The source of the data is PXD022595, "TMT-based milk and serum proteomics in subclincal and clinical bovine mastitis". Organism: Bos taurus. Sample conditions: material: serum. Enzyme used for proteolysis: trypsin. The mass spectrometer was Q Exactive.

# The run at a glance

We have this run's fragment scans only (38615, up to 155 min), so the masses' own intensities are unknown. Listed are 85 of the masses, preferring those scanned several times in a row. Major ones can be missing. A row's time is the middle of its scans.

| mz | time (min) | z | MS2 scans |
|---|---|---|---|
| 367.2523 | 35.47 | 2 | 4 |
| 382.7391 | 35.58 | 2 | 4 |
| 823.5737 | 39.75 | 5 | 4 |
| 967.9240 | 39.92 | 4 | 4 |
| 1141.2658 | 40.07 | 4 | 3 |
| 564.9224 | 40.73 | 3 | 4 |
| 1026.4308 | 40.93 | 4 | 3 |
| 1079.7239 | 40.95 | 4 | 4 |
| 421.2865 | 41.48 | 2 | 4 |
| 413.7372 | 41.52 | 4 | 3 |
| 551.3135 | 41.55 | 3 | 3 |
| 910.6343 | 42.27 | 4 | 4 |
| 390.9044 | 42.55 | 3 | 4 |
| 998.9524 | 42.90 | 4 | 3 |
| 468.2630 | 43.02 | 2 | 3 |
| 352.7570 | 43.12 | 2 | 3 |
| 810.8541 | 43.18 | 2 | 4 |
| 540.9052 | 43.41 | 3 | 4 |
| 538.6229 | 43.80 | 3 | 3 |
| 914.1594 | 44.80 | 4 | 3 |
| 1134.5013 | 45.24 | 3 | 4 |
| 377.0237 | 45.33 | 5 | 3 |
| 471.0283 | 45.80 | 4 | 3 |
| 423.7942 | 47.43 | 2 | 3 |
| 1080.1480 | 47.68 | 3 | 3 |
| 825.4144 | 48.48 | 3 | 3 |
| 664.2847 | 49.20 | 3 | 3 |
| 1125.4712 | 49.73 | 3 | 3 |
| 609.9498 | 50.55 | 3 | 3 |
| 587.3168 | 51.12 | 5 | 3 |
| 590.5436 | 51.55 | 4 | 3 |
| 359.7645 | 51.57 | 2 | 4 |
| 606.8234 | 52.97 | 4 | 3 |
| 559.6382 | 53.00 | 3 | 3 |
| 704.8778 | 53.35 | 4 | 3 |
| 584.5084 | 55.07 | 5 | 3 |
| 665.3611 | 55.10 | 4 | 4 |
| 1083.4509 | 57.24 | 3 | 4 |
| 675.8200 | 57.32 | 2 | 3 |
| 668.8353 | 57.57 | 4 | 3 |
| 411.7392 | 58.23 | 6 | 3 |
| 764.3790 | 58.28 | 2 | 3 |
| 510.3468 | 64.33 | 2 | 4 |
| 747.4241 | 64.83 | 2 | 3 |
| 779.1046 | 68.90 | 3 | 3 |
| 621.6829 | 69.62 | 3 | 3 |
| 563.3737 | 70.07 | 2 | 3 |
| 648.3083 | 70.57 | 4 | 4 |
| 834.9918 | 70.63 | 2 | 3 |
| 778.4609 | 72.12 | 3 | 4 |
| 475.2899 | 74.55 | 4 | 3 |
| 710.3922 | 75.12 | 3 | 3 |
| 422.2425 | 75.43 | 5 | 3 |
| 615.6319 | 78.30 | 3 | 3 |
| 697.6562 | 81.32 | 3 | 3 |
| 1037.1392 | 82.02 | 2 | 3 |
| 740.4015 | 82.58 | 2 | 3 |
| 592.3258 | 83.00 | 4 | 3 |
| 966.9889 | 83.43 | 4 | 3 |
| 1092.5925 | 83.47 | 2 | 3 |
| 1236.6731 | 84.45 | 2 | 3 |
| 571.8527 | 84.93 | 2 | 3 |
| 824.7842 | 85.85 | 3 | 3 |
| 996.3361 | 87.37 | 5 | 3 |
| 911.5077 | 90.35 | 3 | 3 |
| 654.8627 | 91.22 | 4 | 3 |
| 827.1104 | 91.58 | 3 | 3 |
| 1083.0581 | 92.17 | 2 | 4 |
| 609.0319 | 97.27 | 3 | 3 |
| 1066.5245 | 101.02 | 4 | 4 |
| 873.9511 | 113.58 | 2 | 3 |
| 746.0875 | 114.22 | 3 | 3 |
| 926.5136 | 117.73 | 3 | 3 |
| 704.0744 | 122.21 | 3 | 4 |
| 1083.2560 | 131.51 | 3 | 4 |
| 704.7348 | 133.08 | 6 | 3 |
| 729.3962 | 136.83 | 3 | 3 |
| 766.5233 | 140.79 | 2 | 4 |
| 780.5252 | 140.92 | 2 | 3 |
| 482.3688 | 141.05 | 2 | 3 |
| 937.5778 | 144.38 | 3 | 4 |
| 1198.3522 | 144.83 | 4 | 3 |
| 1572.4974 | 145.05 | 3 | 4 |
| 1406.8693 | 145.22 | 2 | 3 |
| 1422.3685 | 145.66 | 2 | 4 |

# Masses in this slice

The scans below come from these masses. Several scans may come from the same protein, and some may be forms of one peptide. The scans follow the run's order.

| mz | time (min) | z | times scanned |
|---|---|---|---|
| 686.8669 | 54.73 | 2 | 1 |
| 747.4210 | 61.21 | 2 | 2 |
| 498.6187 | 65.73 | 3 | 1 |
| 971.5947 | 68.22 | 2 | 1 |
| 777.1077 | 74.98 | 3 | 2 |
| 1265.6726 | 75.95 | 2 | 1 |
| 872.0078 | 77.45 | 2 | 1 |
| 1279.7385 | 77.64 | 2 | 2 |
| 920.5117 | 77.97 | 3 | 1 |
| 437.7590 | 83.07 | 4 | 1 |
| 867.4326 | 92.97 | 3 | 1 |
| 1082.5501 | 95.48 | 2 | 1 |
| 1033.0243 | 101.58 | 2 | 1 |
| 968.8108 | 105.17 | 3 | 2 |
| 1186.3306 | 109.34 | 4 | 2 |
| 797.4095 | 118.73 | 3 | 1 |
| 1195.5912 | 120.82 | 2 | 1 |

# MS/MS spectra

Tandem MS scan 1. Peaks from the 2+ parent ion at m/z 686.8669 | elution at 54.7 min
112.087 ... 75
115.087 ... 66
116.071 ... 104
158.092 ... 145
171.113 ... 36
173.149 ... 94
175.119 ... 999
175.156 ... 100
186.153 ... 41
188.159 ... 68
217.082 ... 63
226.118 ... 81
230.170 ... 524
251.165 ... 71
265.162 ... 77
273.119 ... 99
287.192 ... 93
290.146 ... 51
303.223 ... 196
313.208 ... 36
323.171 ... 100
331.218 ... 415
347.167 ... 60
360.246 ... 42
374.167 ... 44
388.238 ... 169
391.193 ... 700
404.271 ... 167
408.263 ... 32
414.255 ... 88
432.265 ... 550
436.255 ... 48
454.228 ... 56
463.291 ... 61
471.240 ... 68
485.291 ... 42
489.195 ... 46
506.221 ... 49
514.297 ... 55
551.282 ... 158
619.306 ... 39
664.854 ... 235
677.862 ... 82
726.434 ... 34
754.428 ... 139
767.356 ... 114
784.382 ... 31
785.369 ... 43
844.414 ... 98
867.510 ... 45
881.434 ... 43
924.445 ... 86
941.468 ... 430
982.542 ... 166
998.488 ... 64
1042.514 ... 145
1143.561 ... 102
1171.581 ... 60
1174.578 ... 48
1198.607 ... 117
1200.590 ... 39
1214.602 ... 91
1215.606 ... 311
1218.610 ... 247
Call: (+229.16)-TTPPQLDTDR (0.99)
From: Ig-like domain-containing protein (A0AAA9T0J6)
Fragment ions: 175.119 (y1), 290.146 (y2), 391.193 (y3), 506.221 (y4), 619.306 (y5), 844.414 (y7), 941.468 (y8), 471.240 (y8(2+)), 1042.514 (y9), 331.218 (b1), 432.265 (b2), 754.428 (b5), 867.510 (b6), 982.542 (b7), 1198.607 (b9), 158.092 (y1-17), 273.119 (y2-17), 374.167 (y3-17), 489.195 (y4-17), 924.445 (y8-17), 414.255 (b2-18), 303.223 (a1), 404.271 (a2), 726.434 (a5), 677.862 (p-18(2+)), 217.082 (int DT), 226.118 (int PQ), 323.171 (int PPQ), 436.255 (int PPQL), 454.228 (int PQLD), 551.282 (int PPQLD), 112.087 (Imm-R-17), 230.170 (whole tag)

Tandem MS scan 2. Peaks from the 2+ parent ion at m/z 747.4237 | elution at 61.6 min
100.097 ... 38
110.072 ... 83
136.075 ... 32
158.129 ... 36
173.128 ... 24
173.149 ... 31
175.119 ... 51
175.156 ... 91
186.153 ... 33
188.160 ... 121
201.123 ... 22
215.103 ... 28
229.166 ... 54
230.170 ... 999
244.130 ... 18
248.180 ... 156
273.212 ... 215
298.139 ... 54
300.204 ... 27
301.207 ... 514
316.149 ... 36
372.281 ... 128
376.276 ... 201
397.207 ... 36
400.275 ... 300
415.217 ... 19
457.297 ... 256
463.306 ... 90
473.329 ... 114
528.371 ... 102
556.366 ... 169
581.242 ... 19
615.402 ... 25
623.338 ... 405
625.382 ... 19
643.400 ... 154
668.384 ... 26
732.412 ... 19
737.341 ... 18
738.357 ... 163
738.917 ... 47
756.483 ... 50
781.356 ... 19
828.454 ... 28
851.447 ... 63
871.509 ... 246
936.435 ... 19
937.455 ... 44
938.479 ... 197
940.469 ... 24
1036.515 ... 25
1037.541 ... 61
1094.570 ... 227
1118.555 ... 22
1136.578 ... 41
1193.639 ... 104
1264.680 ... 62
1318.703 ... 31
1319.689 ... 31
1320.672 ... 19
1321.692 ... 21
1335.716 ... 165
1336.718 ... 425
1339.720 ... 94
Call: (+229.16)-AVGVSIDC(+57.02)SK(+229.16) (0.99)
From: Ig-like domain-containing protein (A0AAA9T0J6)
Fragment ions: 376.276 (y1), 463.306 (y2), 623.338 (y3), 851.447 (y5), 938.479 (y6), 1037.541 (y7), 1094.570 (y8), 1193.639 (y9), 301.207 (b1), 400.275 (b2), 457.297 (b3), 556.366 (b4), 643.400 (b5), 756.483 (b6), 871.509 (b7), 625.382 (b5-18), 273.212 (a1), 372.281 (a2), 528.371 (a4), 615.402 (a5), 173.128 (int SI-28), 201.123 (int SI), 244.130 (int GVS), 298.139 (int SID-18), 316.149 (int SID), 415.217 (int VSID), 230.170 (whole tag)

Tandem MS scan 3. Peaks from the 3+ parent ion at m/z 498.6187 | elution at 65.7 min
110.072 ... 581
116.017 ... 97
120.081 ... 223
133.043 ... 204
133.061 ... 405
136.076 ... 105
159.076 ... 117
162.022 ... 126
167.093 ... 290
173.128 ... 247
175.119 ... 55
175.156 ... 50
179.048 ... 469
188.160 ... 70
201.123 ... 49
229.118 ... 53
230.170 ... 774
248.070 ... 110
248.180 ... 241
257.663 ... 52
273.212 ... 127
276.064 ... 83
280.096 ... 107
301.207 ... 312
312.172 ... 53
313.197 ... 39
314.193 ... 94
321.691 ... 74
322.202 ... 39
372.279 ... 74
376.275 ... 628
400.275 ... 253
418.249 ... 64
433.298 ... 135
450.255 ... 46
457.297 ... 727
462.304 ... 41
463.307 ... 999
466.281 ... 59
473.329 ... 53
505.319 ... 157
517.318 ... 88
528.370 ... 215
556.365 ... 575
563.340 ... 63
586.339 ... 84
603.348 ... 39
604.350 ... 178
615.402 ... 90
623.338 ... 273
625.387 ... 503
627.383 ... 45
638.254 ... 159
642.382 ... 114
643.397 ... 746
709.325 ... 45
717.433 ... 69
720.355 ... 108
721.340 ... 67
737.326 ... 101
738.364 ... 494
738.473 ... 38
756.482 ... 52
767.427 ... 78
Same neutral mass as scan 2, in a different charge state, but 4 min later. The peaks in common include that scan's b2, b3, b4, b5, b6, y1, y2 and y3.
Call: (+229.16)-AVGVSIDC(+57.02)SK(+229.16) (0.99)
From: Ig-like domain-containing protein (A0AAA9T0J6)
Fragment ions: 376.275 (y1), 463.307 (y2), 623.338 (y3), 312.172 (y3(2+)), 738.364 (y4), 301.207 (b1), 400.275 (b2), 457.297 (b3), 556.365 (b4), 643.397 (b5), 756.482 (b6), 720.355 (y4-18), 721.340 (y4-17), 625.387 (b5-18), 738.473 (b6-18), 273.212 (a1), 372.279 (a2), 528.370 (a4), 615.402 (a5), 173.128 (int SI-28), 201.123 (int SI), 229.118 (int ID), 248.070 (int C(+57.02)S), 276.064 (int DC(+57.02)), 133.043 (Imm-C(cam)), 230.170 (whole tag)

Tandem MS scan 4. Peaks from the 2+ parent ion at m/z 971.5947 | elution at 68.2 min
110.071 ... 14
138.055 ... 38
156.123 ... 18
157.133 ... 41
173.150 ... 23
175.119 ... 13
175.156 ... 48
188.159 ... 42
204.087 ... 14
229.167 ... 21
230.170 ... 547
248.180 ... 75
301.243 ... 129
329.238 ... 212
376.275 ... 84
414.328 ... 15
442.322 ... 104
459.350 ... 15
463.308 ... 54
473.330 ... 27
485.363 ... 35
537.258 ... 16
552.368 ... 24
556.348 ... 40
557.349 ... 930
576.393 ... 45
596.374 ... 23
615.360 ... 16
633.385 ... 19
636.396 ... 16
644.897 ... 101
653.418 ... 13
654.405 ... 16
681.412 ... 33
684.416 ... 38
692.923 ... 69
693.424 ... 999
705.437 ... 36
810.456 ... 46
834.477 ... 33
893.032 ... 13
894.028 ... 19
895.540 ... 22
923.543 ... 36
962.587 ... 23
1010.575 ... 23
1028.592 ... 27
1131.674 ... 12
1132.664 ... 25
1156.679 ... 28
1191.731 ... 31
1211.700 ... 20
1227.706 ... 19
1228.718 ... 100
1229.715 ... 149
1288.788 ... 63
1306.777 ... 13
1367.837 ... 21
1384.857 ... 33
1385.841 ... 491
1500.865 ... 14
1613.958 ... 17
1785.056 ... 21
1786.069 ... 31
Call: (+229.16)-VLDPPK(+229.16)EELSK(+229.16) (0.99)
From: Ig-like domain-containing protein (A0AAA9T0J6)
Fragment ions: 376.275 (y1), 463.308 (y2), 576.393 (y3), 705.437 (y4), 834.477 (y5), 1191.731 (y6), 596.374 (y6(2+)), 1288.788 (y7), 644.897 (y7(2+)), 1385.841 (y8), 693.424 (y8(2+)), 1500.865 (y9), 1613.958 (y10), 329.238 (b1), 442.322 (b2), 557.349 (b3), 654.405 (b4), 1367.837 (y8-18), 684.416 (y8-18(2+)), 636.396 (b4-18), 301.243 (a1), 414.328 (a2), 962.587 (p-18(2+)), 552.368 (int PPK(+229.16)), 681.412 (int PPK(+229.16)E), 810.456 (int PPK(+229.16)EE), 923.543 (int PPK(+229.16)EEL), 230.170 (whole tag)

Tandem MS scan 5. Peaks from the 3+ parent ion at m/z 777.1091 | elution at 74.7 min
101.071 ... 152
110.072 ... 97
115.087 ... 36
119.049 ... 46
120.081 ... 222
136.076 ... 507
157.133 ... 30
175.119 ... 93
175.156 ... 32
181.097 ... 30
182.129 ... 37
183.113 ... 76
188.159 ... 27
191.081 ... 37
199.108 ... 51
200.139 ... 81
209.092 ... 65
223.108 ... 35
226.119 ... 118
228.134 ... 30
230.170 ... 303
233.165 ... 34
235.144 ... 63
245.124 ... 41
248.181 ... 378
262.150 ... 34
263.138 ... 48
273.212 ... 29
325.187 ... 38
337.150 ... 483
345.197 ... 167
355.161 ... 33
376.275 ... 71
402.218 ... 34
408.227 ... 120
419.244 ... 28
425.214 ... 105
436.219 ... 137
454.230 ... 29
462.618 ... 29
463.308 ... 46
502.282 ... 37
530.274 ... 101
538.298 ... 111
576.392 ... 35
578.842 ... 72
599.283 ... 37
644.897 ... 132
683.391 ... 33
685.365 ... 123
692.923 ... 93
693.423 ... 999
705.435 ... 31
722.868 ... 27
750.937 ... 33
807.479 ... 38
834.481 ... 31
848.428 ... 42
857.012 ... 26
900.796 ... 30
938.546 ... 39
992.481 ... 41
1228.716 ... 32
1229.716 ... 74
Relative to scan 4, the neutral mass is about 387.13 Da heavier. The peaks in common include that scan's y1, y2, y3, y4, y5, y7(2+) and y8(2+).
Call: EPQVYVLDPPK(+229.16)EELSK(+229.16) (0.99)
From: Ig-like domain-containing protein (A0AAA9T0J6)
Fragment ions: 376.275 (y1), 463.308 (y2), 576.392 (y3), 705.435 (y4), 834.481 (y5), 644.897 (y7(2+)), 693.423 (y8(2+)), 750.937 (y9(2+)), 807.479 (y10(2+)), 857.012 (y11(2+)), 938.546 (y12(2+)), 355.161 (b3), 454.230 (b4), 209.092 (b2-18), 337.150 (b3-18), 436.219 (b4-18), 599.283 (b5-18), 199.108 (a2), 200.139 (int QV-28), 226.119 (int PQ), 228.134 (int QV), 235.144 (int VY-28), 263.138 (int VY), 325.187 (int PQV), 101.071 (Imm-Q), 136.076 (Imm-Y), 230.170 (whole tag)

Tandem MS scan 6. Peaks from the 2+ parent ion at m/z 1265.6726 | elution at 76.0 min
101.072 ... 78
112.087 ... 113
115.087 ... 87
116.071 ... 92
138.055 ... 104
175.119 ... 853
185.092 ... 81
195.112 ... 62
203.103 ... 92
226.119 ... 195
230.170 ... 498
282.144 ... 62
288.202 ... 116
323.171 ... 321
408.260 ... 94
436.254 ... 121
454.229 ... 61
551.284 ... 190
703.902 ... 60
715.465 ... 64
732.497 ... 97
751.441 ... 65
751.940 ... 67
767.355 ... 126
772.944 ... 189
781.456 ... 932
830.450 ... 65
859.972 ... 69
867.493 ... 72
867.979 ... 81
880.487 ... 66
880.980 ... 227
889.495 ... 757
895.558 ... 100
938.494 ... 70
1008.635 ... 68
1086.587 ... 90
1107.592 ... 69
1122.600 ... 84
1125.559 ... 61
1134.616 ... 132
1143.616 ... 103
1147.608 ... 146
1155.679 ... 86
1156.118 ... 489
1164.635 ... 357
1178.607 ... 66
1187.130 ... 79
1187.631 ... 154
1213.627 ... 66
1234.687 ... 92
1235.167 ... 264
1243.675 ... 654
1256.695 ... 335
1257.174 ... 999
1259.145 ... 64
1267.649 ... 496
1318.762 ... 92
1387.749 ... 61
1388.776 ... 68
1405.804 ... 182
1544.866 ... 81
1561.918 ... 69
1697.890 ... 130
Call: TTPPQLDTDRSYFLYSK(+229.16)LR (0.99)
From: Ig-like domain-containing protein (A0AAA9T0J6)
Fragment ions: 175.119 (y1), 288.202 (y2), 732.497 (y4), 895.558 (y5), 1008.635 (y6), 1318.762 (y8), 1405.804 (y9), 1561.918 (y10), 781.456 (y10(2+)), 889.495 (y12(2+)), 1164.635 (y17(2+)), 203.103 (b2), 1125.559 (b10), 1178.607 (b18(2+)), 715.465 (y4-17), 1388.776 (y9-17), 1544.866 (y10-17), 772.944 (y10-17(2+)), 830.450 (y11-17(2+)), 880.487 (y12-18(2+)), 880.980 (y12-17(2+)), 938.494 (y13-17(2+)), 1107.592 (y16-17(2+)), 1156.118 (y17-17(2+)), 185.092 (b2-18), 282.144 (b3-18), 1256.695 (p-18(2+)), 1257.174 (p-17(2+)), 195.112 (int PP), 226.119 (int PQ), 323.171 (int PPQ), 436.254 (int PPQL), 454.229 (int PQLD), 551.284 (int PPQLD), 101.072 (Imm-Q), 112.087 (Imm-R-17), 230.170 (whole tag)

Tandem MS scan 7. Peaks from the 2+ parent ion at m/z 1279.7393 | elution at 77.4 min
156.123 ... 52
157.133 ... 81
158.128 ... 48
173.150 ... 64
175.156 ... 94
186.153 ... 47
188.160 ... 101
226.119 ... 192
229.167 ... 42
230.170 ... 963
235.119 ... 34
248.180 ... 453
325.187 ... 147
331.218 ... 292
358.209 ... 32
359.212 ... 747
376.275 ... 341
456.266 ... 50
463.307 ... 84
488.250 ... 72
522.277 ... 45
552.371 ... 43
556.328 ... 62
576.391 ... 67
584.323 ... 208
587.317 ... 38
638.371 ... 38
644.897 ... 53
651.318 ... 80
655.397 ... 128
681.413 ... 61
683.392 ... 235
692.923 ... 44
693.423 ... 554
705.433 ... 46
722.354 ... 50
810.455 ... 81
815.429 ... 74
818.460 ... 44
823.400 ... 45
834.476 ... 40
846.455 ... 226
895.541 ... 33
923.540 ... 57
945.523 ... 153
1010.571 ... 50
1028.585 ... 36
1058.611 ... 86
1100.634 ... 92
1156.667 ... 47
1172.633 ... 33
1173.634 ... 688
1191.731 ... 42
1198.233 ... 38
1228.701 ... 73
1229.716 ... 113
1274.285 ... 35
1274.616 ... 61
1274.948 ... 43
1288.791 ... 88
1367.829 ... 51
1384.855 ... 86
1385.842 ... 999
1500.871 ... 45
Against scan 5, this peptide measures about 229.16 Da heavier. Shared peaks include scan 5's y1, y2, y3, y4, y5 and y8(2+). Shifted by that mass: that scan's b3 to 584.323, b4 to 683.392.
Call: (+229.16)-EPQVYVLDPPK(+229.16)EELSK(+229.16) (0.99)
From: Ig-like domain-containing protein (A0AAA9T0J6)
Fragment ions: 376.275 (y1), 463.307 (y2), 576.391 (y3), 705.433 (y4), 834.476 (y5), 1191.731 (y6), 1288.791 (y7), 1385.842 (y8), 693.423 (y8(2+)), 1500.871 (y9), 1100.634 (y15(2+)), 359.212 (b1), 456.266 (b2), 584.323 (b3), 683.392 (b4), 846.455 (b5), 945.523 (b6), 1058.611 (b7), 1173.634 (b8), 1367.829 (y8-18), 331.218 (a1), 556.328 (a3), 655.397 (a4), 818.460 (a5), 226.119 (int PQ), 325.187 (int PQV), 488.250 (int PQVY), 552.371 (int PPK(+229.16)), 587.317 (int PQVYV), 681.413 (int PPK(+229.16)E), 810.455 (int PPK(+229.16)EE), 923.540 (int PPK(+229.16)EEL), 230.170 (whole tag)

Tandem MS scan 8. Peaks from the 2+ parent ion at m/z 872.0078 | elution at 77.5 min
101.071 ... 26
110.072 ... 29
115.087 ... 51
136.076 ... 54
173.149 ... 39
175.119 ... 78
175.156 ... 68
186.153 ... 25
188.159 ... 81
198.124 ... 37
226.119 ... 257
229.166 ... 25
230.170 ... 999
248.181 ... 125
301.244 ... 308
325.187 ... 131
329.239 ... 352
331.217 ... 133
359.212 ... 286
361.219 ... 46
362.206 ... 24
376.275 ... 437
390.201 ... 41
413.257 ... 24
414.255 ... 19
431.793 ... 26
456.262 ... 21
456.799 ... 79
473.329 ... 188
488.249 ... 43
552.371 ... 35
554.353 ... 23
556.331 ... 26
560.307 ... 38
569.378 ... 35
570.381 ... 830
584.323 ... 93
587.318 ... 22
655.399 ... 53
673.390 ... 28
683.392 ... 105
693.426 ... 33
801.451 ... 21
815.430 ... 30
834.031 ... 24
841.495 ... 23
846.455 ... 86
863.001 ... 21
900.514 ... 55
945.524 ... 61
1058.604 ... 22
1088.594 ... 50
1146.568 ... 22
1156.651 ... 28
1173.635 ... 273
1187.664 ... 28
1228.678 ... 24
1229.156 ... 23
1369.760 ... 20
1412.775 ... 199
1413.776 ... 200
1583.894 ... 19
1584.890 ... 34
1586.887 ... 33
Compared with scan 7, this peptide measures about 815.46 Da lighter. The peaks in common include scan 7's b2, b3, b4, b5, b6, b7, b8 and y1. Shifted by that mass: scan 7's y7 to 473.329 (y2 here), y8 to 570.381 (y3 here).
Call: (+229.16)-EPQVYVLDPPK(+229.16) (0.99)
From: Ig-like domain-containing protein (A0AAA9T0J6)
Fragment ions: 376.275 (y1), 473.329 (y2), 570.381 (y3), 359.212 (b1), 456.262 (b2), 584.323 (b3), 683.392 (b4), 846.455 (b5), 945.524 (b6), 1058.604 (b7), 1173.635 (b8), 552.371 (y3-18), 331.217 (a1), 556.331 (a3), 655.399 (a4), 863.001 (p-18(2+)), 325.187 (int PQV), 362.206 (int VYV), 488.249 (int PQVY), 587.318 (int PQVYV), 101.071 (Imm-Q), 136.076 (Imm-Y), 230.170 (whole tag)
Apparently also in the isolation window: (+229.16)-VPQVSTPTLVEVSR, 2+, precursor 871.00. Ions: 175.119 (y1), 361.219 (y3), 554.353 (b3), 841.495 (b6), 900.514 (y8), 1088.594 (y10), 1187.664 (y11), 1412.775 (y13)

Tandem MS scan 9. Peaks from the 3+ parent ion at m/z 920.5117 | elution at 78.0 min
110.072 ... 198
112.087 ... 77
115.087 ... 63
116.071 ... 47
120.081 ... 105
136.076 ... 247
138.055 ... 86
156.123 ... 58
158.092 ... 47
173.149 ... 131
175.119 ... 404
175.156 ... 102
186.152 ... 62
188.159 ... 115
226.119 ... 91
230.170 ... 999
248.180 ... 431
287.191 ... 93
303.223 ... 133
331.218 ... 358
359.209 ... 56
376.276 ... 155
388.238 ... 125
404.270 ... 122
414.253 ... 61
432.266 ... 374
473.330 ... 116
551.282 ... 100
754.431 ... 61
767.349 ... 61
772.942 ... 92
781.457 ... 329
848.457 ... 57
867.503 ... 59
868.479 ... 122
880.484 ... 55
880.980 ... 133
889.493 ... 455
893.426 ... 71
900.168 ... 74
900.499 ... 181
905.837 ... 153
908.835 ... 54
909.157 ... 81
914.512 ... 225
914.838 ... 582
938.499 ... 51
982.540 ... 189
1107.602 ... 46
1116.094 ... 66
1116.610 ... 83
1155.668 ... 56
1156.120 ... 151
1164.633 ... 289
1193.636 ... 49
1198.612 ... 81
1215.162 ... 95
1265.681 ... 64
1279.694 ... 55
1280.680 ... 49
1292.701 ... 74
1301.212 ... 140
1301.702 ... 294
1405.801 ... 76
Against scan 6, the neutral mass is about 229.18 Da heavier. Recurring here: scan 6's y1, y9, y10(2+), y12(2+) and y17(2+).
Call: (+229.16)-TTPPQLDTDRSYFLYSK(+229.16)LR (0.99)
From: Ig-like domain-containing protein (A0AAA9T0J6)
Fragment ions: 175.119 (y1), 1405.801 (y9), 781.457 (y10(2+)), 889.493 (y12(2+)), 1164.633 (y17(2+)), 1215.162 (y18(2+)), 331.218 (b1), 432.266 (b2), 754.431 (b5), 982.540 (b7), 1198.612 (b9), 158.092 (y1-17), 772.942 (y10-17(2+)), 880.484 (y12-18(2+)), 880.980 (y12-17(2+)), 938.499 (y13-17(2+)), 1156.120 (y17-17(2+)), 414.253 (b2-18), 303.223 (a1), 404.270 (a2), 914.512 (p-18(3+)), 914.838 (p-17(3+)), 226.119 (int PQ), 551.282 (int PPQLD), 112.087 (Imm-R-17), 120.081 (Imm-F), 136.076 (Imm-Y), 230.170 (whole tag)

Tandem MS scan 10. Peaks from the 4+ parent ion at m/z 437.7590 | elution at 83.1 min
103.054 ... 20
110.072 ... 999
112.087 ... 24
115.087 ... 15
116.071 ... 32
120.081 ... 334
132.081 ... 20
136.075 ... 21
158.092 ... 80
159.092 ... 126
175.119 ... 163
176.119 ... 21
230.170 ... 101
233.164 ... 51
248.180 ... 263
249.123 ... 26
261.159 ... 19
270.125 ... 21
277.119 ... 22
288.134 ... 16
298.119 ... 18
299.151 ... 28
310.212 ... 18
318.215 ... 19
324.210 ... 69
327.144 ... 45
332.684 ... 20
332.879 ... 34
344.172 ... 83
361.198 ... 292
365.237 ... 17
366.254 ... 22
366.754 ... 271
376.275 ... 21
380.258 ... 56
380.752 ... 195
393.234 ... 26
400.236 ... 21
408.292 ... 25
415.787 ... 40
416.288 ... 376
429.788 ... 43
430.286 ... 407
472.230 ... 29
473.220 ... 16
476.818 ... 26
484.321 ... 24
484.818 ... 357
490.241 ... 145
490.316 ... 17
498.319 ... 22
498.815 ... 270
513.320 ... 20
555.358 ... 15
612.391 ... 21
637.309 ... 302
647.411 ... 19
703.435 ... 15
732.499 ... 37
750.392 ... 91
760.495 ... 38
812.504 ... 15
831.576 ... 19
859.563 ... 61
Call: no confident match

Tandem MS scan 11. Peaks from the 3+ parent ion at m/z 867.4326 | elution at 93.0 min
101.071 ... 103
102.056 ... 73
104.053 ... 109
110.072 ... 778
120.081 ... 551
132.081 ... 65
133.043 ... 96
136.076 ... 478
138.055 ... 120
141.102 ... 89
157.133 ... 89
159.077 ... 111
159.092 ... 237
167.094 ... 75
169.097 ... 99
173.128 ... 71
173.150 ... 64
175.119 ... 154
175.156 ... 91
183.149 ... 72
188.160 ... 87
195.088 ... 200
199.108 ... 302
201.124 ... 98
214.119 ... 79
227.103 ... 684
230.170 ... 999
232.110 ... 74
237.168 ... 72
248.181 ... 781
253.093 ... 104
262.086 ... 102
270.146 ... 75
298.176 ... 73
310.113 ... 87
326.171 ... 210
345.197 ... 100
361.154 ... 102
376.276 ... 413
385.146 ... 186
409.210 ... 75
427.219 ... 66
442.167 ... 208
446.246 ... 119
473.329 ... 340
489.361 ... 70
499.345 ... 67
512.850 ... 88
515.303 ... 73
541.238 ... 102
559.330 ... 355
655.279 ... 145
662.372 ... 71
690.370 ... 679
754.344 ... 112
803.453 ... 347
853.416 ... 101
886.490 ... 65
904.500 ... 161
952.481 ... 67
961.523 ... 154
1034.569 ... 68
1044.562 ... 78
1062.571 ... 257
Call: (+229.16)-DTLMITGTPEVTC(+57.02)VVVNVGHDN (0.99)
From: Ig-like domain-containing protein (A0AAA9T0J6)
Fragment ions: 385.146 (y3), 442.167 (y4), 541.238 (y5), 655.279 (y6), 754.344 (y7), 853.416 (y8), 952.481 (y9), 345.197 (b1), 446.246 (b2), 559.330 (b3), 690.370 (b4), 803.453 (b5), 904.500 (b6), 961.523 (b7), 1062.571 (b8), 886.490 (b6-18), 1044.562 (b8-18), 662.372 (a4), 1034.569 (a8), 310.113 (int GHD), 326.171 (int PEV), 361.154 (int VTC(+57.02)), 427.219 (int TPEV), 102.056 (Imm-E), 104.053 (Imm-M), 110.072 (Imm-H), 133.043 (Imm-C(cam)), 230.170 (whole tag)

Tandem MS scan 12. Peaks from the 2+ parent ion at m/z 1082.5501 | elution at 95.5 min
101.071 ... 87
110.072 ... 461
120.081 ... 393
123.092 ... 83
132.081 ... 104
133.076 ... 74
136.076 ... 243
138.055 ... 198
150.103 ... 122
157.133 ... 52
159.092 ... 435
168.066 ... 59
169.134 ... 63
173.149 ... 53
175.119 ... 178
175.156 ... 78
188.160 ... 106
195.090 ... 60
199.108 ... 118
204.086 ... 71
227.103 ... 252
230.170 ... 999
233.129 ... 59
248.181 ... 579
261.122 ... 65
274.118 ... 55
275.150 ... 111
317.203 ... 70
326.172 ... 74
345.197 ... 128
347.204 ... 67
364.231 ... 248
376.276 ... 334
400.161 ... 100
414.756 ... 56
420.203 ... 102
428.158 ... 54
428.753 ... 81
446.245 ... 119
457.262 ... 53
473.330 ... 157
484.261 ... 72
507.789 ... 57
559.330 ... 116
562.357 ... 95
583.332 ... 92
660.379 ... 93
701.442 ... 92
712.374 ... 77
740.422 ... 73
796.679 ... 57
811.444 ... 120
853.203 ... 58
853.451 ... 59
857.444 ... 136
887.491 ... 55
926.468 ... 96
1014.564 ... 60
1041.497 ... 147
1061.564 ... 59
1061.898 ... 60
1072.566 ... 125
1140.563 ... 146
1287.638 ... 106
Call: (+229.16)-VQFSWFVDDVEVHTAR (0.99)
From: Ig-like domain-containing protein (A0AAA9T0J6)
Fragment ions: 175.119 (y1), 347.204 (y3), 484.261 (y4), 583.332 (y5), 712.374 (y6), 811.444 (y7), 926.468 (y8), 1041.497 (y9), 1140.563 (y10), 1287.638 (y11), 101.071 (Imm-Q), 110.072 (Imm-H), 120.081 (Imm-F), 159.092 (Imm-W), 230.170 (whole tag)

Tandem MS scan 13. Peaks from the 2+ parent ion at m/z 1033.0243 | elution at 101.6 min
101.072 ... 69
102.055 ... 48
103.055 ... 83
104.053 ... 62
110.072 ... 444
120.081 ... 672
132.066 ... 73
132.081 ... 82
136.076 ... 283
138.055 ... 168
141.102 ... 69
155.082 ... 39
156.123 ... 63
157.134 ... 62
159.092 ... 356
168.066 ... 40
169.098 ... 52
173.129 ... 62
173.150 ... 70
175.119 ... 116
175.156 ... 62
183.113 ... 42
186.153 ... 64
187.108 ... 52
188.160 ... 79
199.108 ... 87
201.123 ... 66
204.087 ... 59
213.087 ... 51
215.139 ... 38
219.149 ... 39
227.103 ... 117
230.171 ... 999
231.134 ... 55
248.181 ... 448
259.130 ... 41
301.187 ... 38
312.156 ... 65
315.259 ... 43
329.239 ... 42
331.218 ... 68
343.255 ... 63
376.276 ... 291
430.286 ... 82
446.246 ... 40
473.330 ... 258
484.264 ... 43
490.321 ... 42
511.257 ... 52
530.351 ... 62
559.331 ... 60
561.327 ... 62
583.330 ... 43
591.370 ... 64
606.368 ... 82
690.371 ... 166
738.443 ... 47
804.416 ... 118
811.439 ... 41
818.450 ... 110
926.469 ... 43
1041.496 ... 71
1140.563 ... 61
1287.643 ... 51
Compared with scan 12, the neutral mass is about 99.05 Da lighter. Recurring here: that scan's y1, y4, y5, y7, y8, y9, y10 and y11.
Call: (+229.16)-QFSWFVDDVEVHTAR (0.75)
From: Ig-like domain-containing protein (A0AAA9T0J6), if the peptide is right
Fragment ions: 175.119 (y1), 484.264 (y4), 583.330 (y5), 811.439 (y7), 926.469 (y8), 1041.496 (y9), 1140.563 (y10), 1287.643 (y11), 101.072 (Imm-Q), 102.055 (Imm-E), 110.072 (Imm-H), 120.081 (Imm-F), 159.092 (Imm-W), 230.171 (whole tag)

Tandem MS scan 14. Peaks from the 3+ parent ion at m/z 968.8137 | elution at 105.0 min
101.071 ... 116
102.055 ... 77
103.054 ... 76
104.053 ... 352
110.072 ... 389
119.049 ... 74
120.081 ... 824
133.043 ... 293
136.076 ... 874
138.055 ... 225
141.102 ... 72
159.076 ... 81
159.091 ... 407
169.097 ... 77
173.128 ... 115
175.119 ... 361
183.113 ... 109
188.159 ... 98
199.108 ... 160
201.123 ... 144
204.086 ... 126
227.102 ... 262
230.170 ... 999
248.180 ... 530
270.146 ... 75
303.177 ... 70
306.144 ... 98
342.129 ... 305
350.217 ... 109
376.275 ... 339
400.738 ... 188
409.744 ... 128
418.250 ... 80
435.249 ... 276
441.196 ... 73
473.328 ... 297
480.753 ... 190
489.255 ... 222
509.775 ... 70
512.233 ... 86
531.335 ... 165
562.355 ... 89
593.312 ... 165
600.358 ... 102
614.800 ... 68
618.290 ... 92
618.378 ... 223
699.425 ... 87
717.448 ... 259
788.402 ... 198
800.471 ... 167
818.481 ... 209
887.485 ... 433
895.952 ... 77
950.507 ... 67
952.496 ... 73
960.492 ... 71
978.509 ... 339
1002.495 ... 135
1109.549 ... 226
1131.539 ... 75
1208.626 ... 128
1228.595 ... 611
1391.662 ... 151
Call: (+229.16)-STLSVTC(+57.02)MVTGFYPEDVAVEWQR (0.90)
From: Ig-like domain-containing protein (A0AAA9T0J6)
Fragment ions: 175.119 (y1), 303.177 (y2), 489.255 (y3), 618.290 (y4), 788.402 (y6), 887.485 (y7), 1002.495 (y8), 1131.539 (y9), 1228.595 (y10), 614.800 (y10(2+)), 1391.662 (y11), 418.250 (b2), 531.335 (b3), 818.481 (b6), 978.509 (b7), 1109.549 (b8), 1208.626 (b9), 600.358 (b4-18), 699.425 (b5-18), 800.471 (b6-18), 960.492 (b7-18), 159.076 (int TG), 173.128 (int LS-28), 183.113 (int LS-18), 199.108 (int PE-28), 201.123 (int LS), 227.102 (int PE), 306.144 (int TGF), 342.129 (int PED), 441.196 (int PEDV), 512.233 (int PEDVA), 101.071 (Imm-Q), 102.055 (Imm-E), 104.053 (Imm-M), 120.081 (Imm-F), 133.043 (Imm-C(cam)), 136.076 (Imm-Y), 159.091 (Imm-W), 230.170 (whole tag)

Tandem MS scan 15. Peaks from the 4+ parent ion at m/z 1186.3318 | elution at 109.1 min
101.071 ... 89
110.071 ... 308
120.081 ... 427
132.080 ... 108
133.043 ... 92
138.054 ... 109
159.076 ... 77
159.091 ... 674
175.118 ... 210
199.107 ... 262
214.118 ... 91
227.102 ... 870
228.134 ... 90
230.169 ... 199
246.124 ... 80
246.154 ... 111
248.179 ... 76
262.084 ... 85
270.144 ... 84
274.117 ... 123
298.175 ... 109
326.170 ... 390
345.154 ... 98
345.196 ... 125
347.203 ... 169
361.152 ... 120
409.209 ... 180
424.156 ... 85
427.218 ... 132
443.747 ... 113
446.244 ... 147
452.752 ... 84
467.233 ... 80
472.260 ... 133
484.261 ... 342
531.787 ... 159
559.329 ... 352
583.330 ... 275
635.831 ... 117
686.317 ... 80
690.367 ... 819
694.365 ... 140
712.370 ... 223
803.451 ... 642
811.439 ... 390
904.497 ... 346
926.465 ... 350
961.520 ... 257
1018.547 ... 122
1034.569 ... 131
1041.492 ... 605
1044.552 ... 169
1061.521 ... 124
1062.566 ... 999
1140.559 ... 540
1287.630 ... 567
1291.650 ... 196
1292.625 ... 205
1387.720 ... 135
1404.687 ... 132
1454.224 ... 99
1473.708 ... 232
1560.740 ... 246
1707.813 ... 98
Compared with scan 11, the neutral mass is about 2142.02 Da heavier. Recurring here: that scan's b1, b2, b3, b4, b5, b6, b7 and b8.
Call: (+229.16)-DTLMITGTPEVTC(+57.02)VVVNVGHDNPEVQFSWFVDDVEVHTAR (0.99)
From: Ig-like domain-containing protein (A0AAA9T0J6)
Fragment ions: 175.118 (y1), 246.154 (y2), 347.203 (y3), 484.261 (y4), 583.330 (y5), 712.370 (y6), 811.439 (y7), 926.465 (y8), 1041.492 (y9), 1140.559 (y10), 1287.630 (y11), 1473.708 (y12), 1560.740 (y13), 1707.813 (y14), 345.196 (b1), 446.244 (b2), 559.329 (b3), 690.367 (b4), 803.451 (b5), 904.497 (b6), 961.520 (b7), 1062.566 (b8), 1387.720 (b11), 1291.650 (b22(2+)), 1404.687 (b24(2+)), 1454.224 (b25(2+)), 467.233 (y4-17), 694.365 (y6-18), 1044.552 (b8-18), 1034.569 (a8), 159.076 (int TG), 199.107 (int TP), 214.118 (int VN), 227.102 (int PE), 228.134 (int VQ), 246.124 (int SW-28), 262.084 (int TC(+57.02)), 274.117 (int SW), 326.170 (int PEV), 361.152 (int VTC(+57.02)), 424.156 (int GHDN), 427.218 (int TPEV), 686.317 (int PEVTC(+57.02)V), 101.071 (Imm-Q), 110.071 (Imm-H), 120.081 (Imm-F), 133.043 (Imm-C(cam)), 159.091 (Imm-W), 230.169 (whole tag)

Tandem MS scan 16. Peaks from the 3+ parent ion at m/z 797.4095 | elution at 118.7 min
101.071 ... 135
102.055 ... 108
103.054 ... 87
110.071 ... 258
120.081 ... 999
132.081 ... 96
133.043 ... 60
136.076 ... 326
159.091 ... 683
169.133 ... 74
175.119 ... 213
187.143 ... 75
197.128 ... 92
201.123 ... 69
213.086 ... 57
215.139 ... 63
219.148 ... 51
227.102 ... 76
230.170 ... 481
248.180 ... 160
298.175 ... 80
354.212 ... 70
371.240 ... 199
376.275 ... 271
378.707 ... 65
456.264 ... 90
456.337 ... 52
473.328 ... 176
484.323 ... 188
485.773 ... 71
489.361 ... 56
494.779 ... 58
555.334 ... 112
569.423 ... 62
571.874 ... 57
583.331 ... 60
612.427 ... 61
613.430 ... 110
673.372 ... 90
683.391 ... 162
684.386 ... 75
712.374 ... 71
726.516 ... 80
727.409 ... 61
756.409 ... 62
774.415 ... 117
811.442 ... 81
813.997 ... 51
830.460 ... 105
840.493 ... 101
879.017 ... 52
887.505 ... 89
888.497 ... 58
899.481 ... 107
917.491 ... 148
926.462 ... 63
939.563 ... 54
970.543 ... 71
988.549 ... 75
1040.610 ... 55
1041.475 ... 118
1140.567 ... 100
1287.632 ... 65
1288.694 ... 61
Compared with scan 12, the neutral mass is about 226.12 Da heavier. The peaks in common include scan 12's y1, y5, y6, y7, y8, y10 and y11.
Call: (+229.16)-PEVQFSWFVDDVEVHTAR (0.99)
From: Ig-like domain-containing protein (A0AAA9T0J6)
Fragment ions: 175.119 (y1), 583.331 (y5), 712.374 (y6), 811.442 (y7), 926.462 (y8), 1140.567 (y10), 1287.632 (y11), 456.264 (b2), 555.334 (b3), 683.391 (b4), 830.460 (b5), 917.491 (b6), 899.481 (b6-18), 101.071 (Imm-Q), 102.055 (Imm-E), 110.071 (Imm-H), 120.081 (Imm-F), 159.091 (Imm-W), 230.170 (whole tag)

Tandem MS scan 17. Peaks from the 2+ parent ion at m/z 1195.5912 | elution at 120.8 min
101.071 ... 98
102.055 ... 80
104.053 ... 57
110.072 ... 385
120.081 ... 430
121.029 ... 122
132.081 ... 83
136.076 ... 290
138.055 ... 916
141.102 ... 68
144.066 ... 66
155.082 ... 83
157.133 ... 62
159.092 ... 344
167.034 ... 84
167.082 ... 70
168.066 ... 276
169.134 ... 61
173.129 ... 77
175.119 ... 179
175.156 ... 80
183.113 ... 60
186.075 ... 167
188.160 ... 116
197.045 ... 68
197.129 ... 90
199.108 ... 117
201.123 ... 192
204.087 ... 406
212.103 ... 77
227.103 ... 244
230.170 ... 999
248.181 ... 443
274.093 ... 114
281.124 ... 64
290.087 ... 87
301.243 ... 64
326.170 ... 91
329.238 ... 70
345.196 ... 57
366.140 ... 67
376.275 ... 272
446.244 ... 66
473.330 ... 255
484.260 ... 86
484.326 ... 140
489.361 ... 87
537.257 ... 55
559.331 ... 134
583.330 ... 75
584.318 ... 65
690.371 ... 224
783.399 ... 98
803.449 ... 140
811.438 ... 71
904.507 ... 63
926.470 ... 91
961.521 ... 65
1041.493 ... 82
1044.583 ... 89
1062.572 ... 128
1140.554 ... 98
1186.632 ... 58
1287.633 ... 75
Same neutral mass as scan 16, at another charge, but 2 min later. Recurring here: scan 16's y1, y5, y7, y8, y10 and y11.
Call: (+229.16)-PEVQFSWFVDDVEVHTAR (0.80)
From: Ig-like domain-containing protein (A0AAA9T0J6), if the peptide is right
Fragment ions: 175.119 (y1), 484.260 (y4), 583.330 (y5), 811.438 (y7), 926.470 (y8), 1041.493 (y9), 1140.554 (y10), 1287.633 (y11), 101.071 (Imm-Q), 102.055 (Imm-E), 110.072 (Imm-H), 120.081 (Imm-F), 159.092 (Imm-W), 230.170 (whole tag)

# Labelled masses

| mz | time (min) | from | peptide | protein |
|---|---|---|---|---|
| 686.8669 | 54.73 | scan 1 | (+229.16)-TTPPQLDTDR | Ig-like domain-containing protein (A0AAA9T0J6) |
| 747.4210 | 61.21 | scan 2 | (+229.16)-AVGVSIDC(+57.02)SK(+229.16) | Ig-like domain-containing protein (A0AAA9T0J6) |
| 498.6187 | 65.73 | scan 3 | (+229.16)-AVGVSIDC(+57.02)SK(+229.16) | Ig-like domain-containing protein (A0AAA9T0J6) |
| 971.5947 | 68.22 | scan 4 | (+229.16)-VLDPPK(+229.16)EELSK(+229.16) | Ig-like domain-containing protein (A0AAA9T0J6) |
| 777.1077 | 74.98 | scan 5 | EPQVYVLDPPK(+229.16)EELSK(+229.16) | Ig-like domain-containing protein (A0AAA9T0J6) |
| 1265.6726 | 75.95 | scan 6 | TTPPQLDTDRSYFLYSK(+229.16)LR | Ig-like domain-containing protein (A0AAA9T0J6) |
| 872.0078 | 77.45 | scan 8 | (+229.16)-EPQVYVLDPPK(+229.16) | Ig-like domain-containing protein (A0AAA9T0J6) |
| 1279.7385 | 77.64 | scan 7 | (+229.16)-EPQVYVLDPPK(+229.16)EELSK(+229.16) | Ig-like domain-containing protein (A0AAA9T0J6) |
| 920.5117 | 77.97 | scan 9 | (+229.16)-TTPPQLDTDRSYFLYSK(+229.16)LR | Ig-like domain-containing protein (A0AAA9T0J6) |
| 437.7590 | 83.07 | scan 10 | unknown | - |
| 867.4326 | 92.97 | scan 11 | (+229.16)-DTLMITGTPEVTC(+57.02)VVVNVGHDN | Ig-like domain-containing protein (A0AAA9T0J6) |
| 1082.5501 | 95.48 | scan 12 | (+229.16)-VQFSWFVDDVEVHTAR | Ig-like domain-containing protein (A0AAA9T0J6) |
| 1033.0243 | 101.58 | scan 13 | (+229.16)-QFSWFVDDVEVHTAR (uncertain) | Ig-like domain-containing protein (A0AAA9T0J6), if the peptide is right |
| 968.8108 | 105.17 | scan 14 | (+229.16)-STLSVTC(+57.02)MVTGFYPEDVAVEWQR | Ig-like domain-containing protein (A0AAA9T0J6) |
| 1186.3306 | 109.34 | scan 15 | (+229.16)-DTLMITGTPEVTC(+57.02)VVVNVGHDNPEVQFSWFVDDVEVHTAR | Ig-like domain-containing protein (A0AAA9T0J6) |
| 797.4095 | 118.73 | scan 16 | (+229.16)-PEVQFSWFVDDVEVHTAR | Ig-like domain-containing protein (A0AAA9T0J6) |
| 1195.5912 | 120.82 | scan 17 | (+229.16)-PEVQFSWFVDDVEVHTAR (uncertain) | Ig-like domain-containing protein (A0AAA9T0J6), if the peptide is right |

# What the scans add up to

- Scans 1, 2, 3, 4, 5, 6, 7, 8, 9, 11, 12, 14, 15 and 16: 11 peptides of Ig-like domain-containing protein (A0AAA9T0J6). These scans cover residues 64-73, 94-133, 190-228 and 240-258 of its 364 residues. Scans 13 and 17 may belong here too.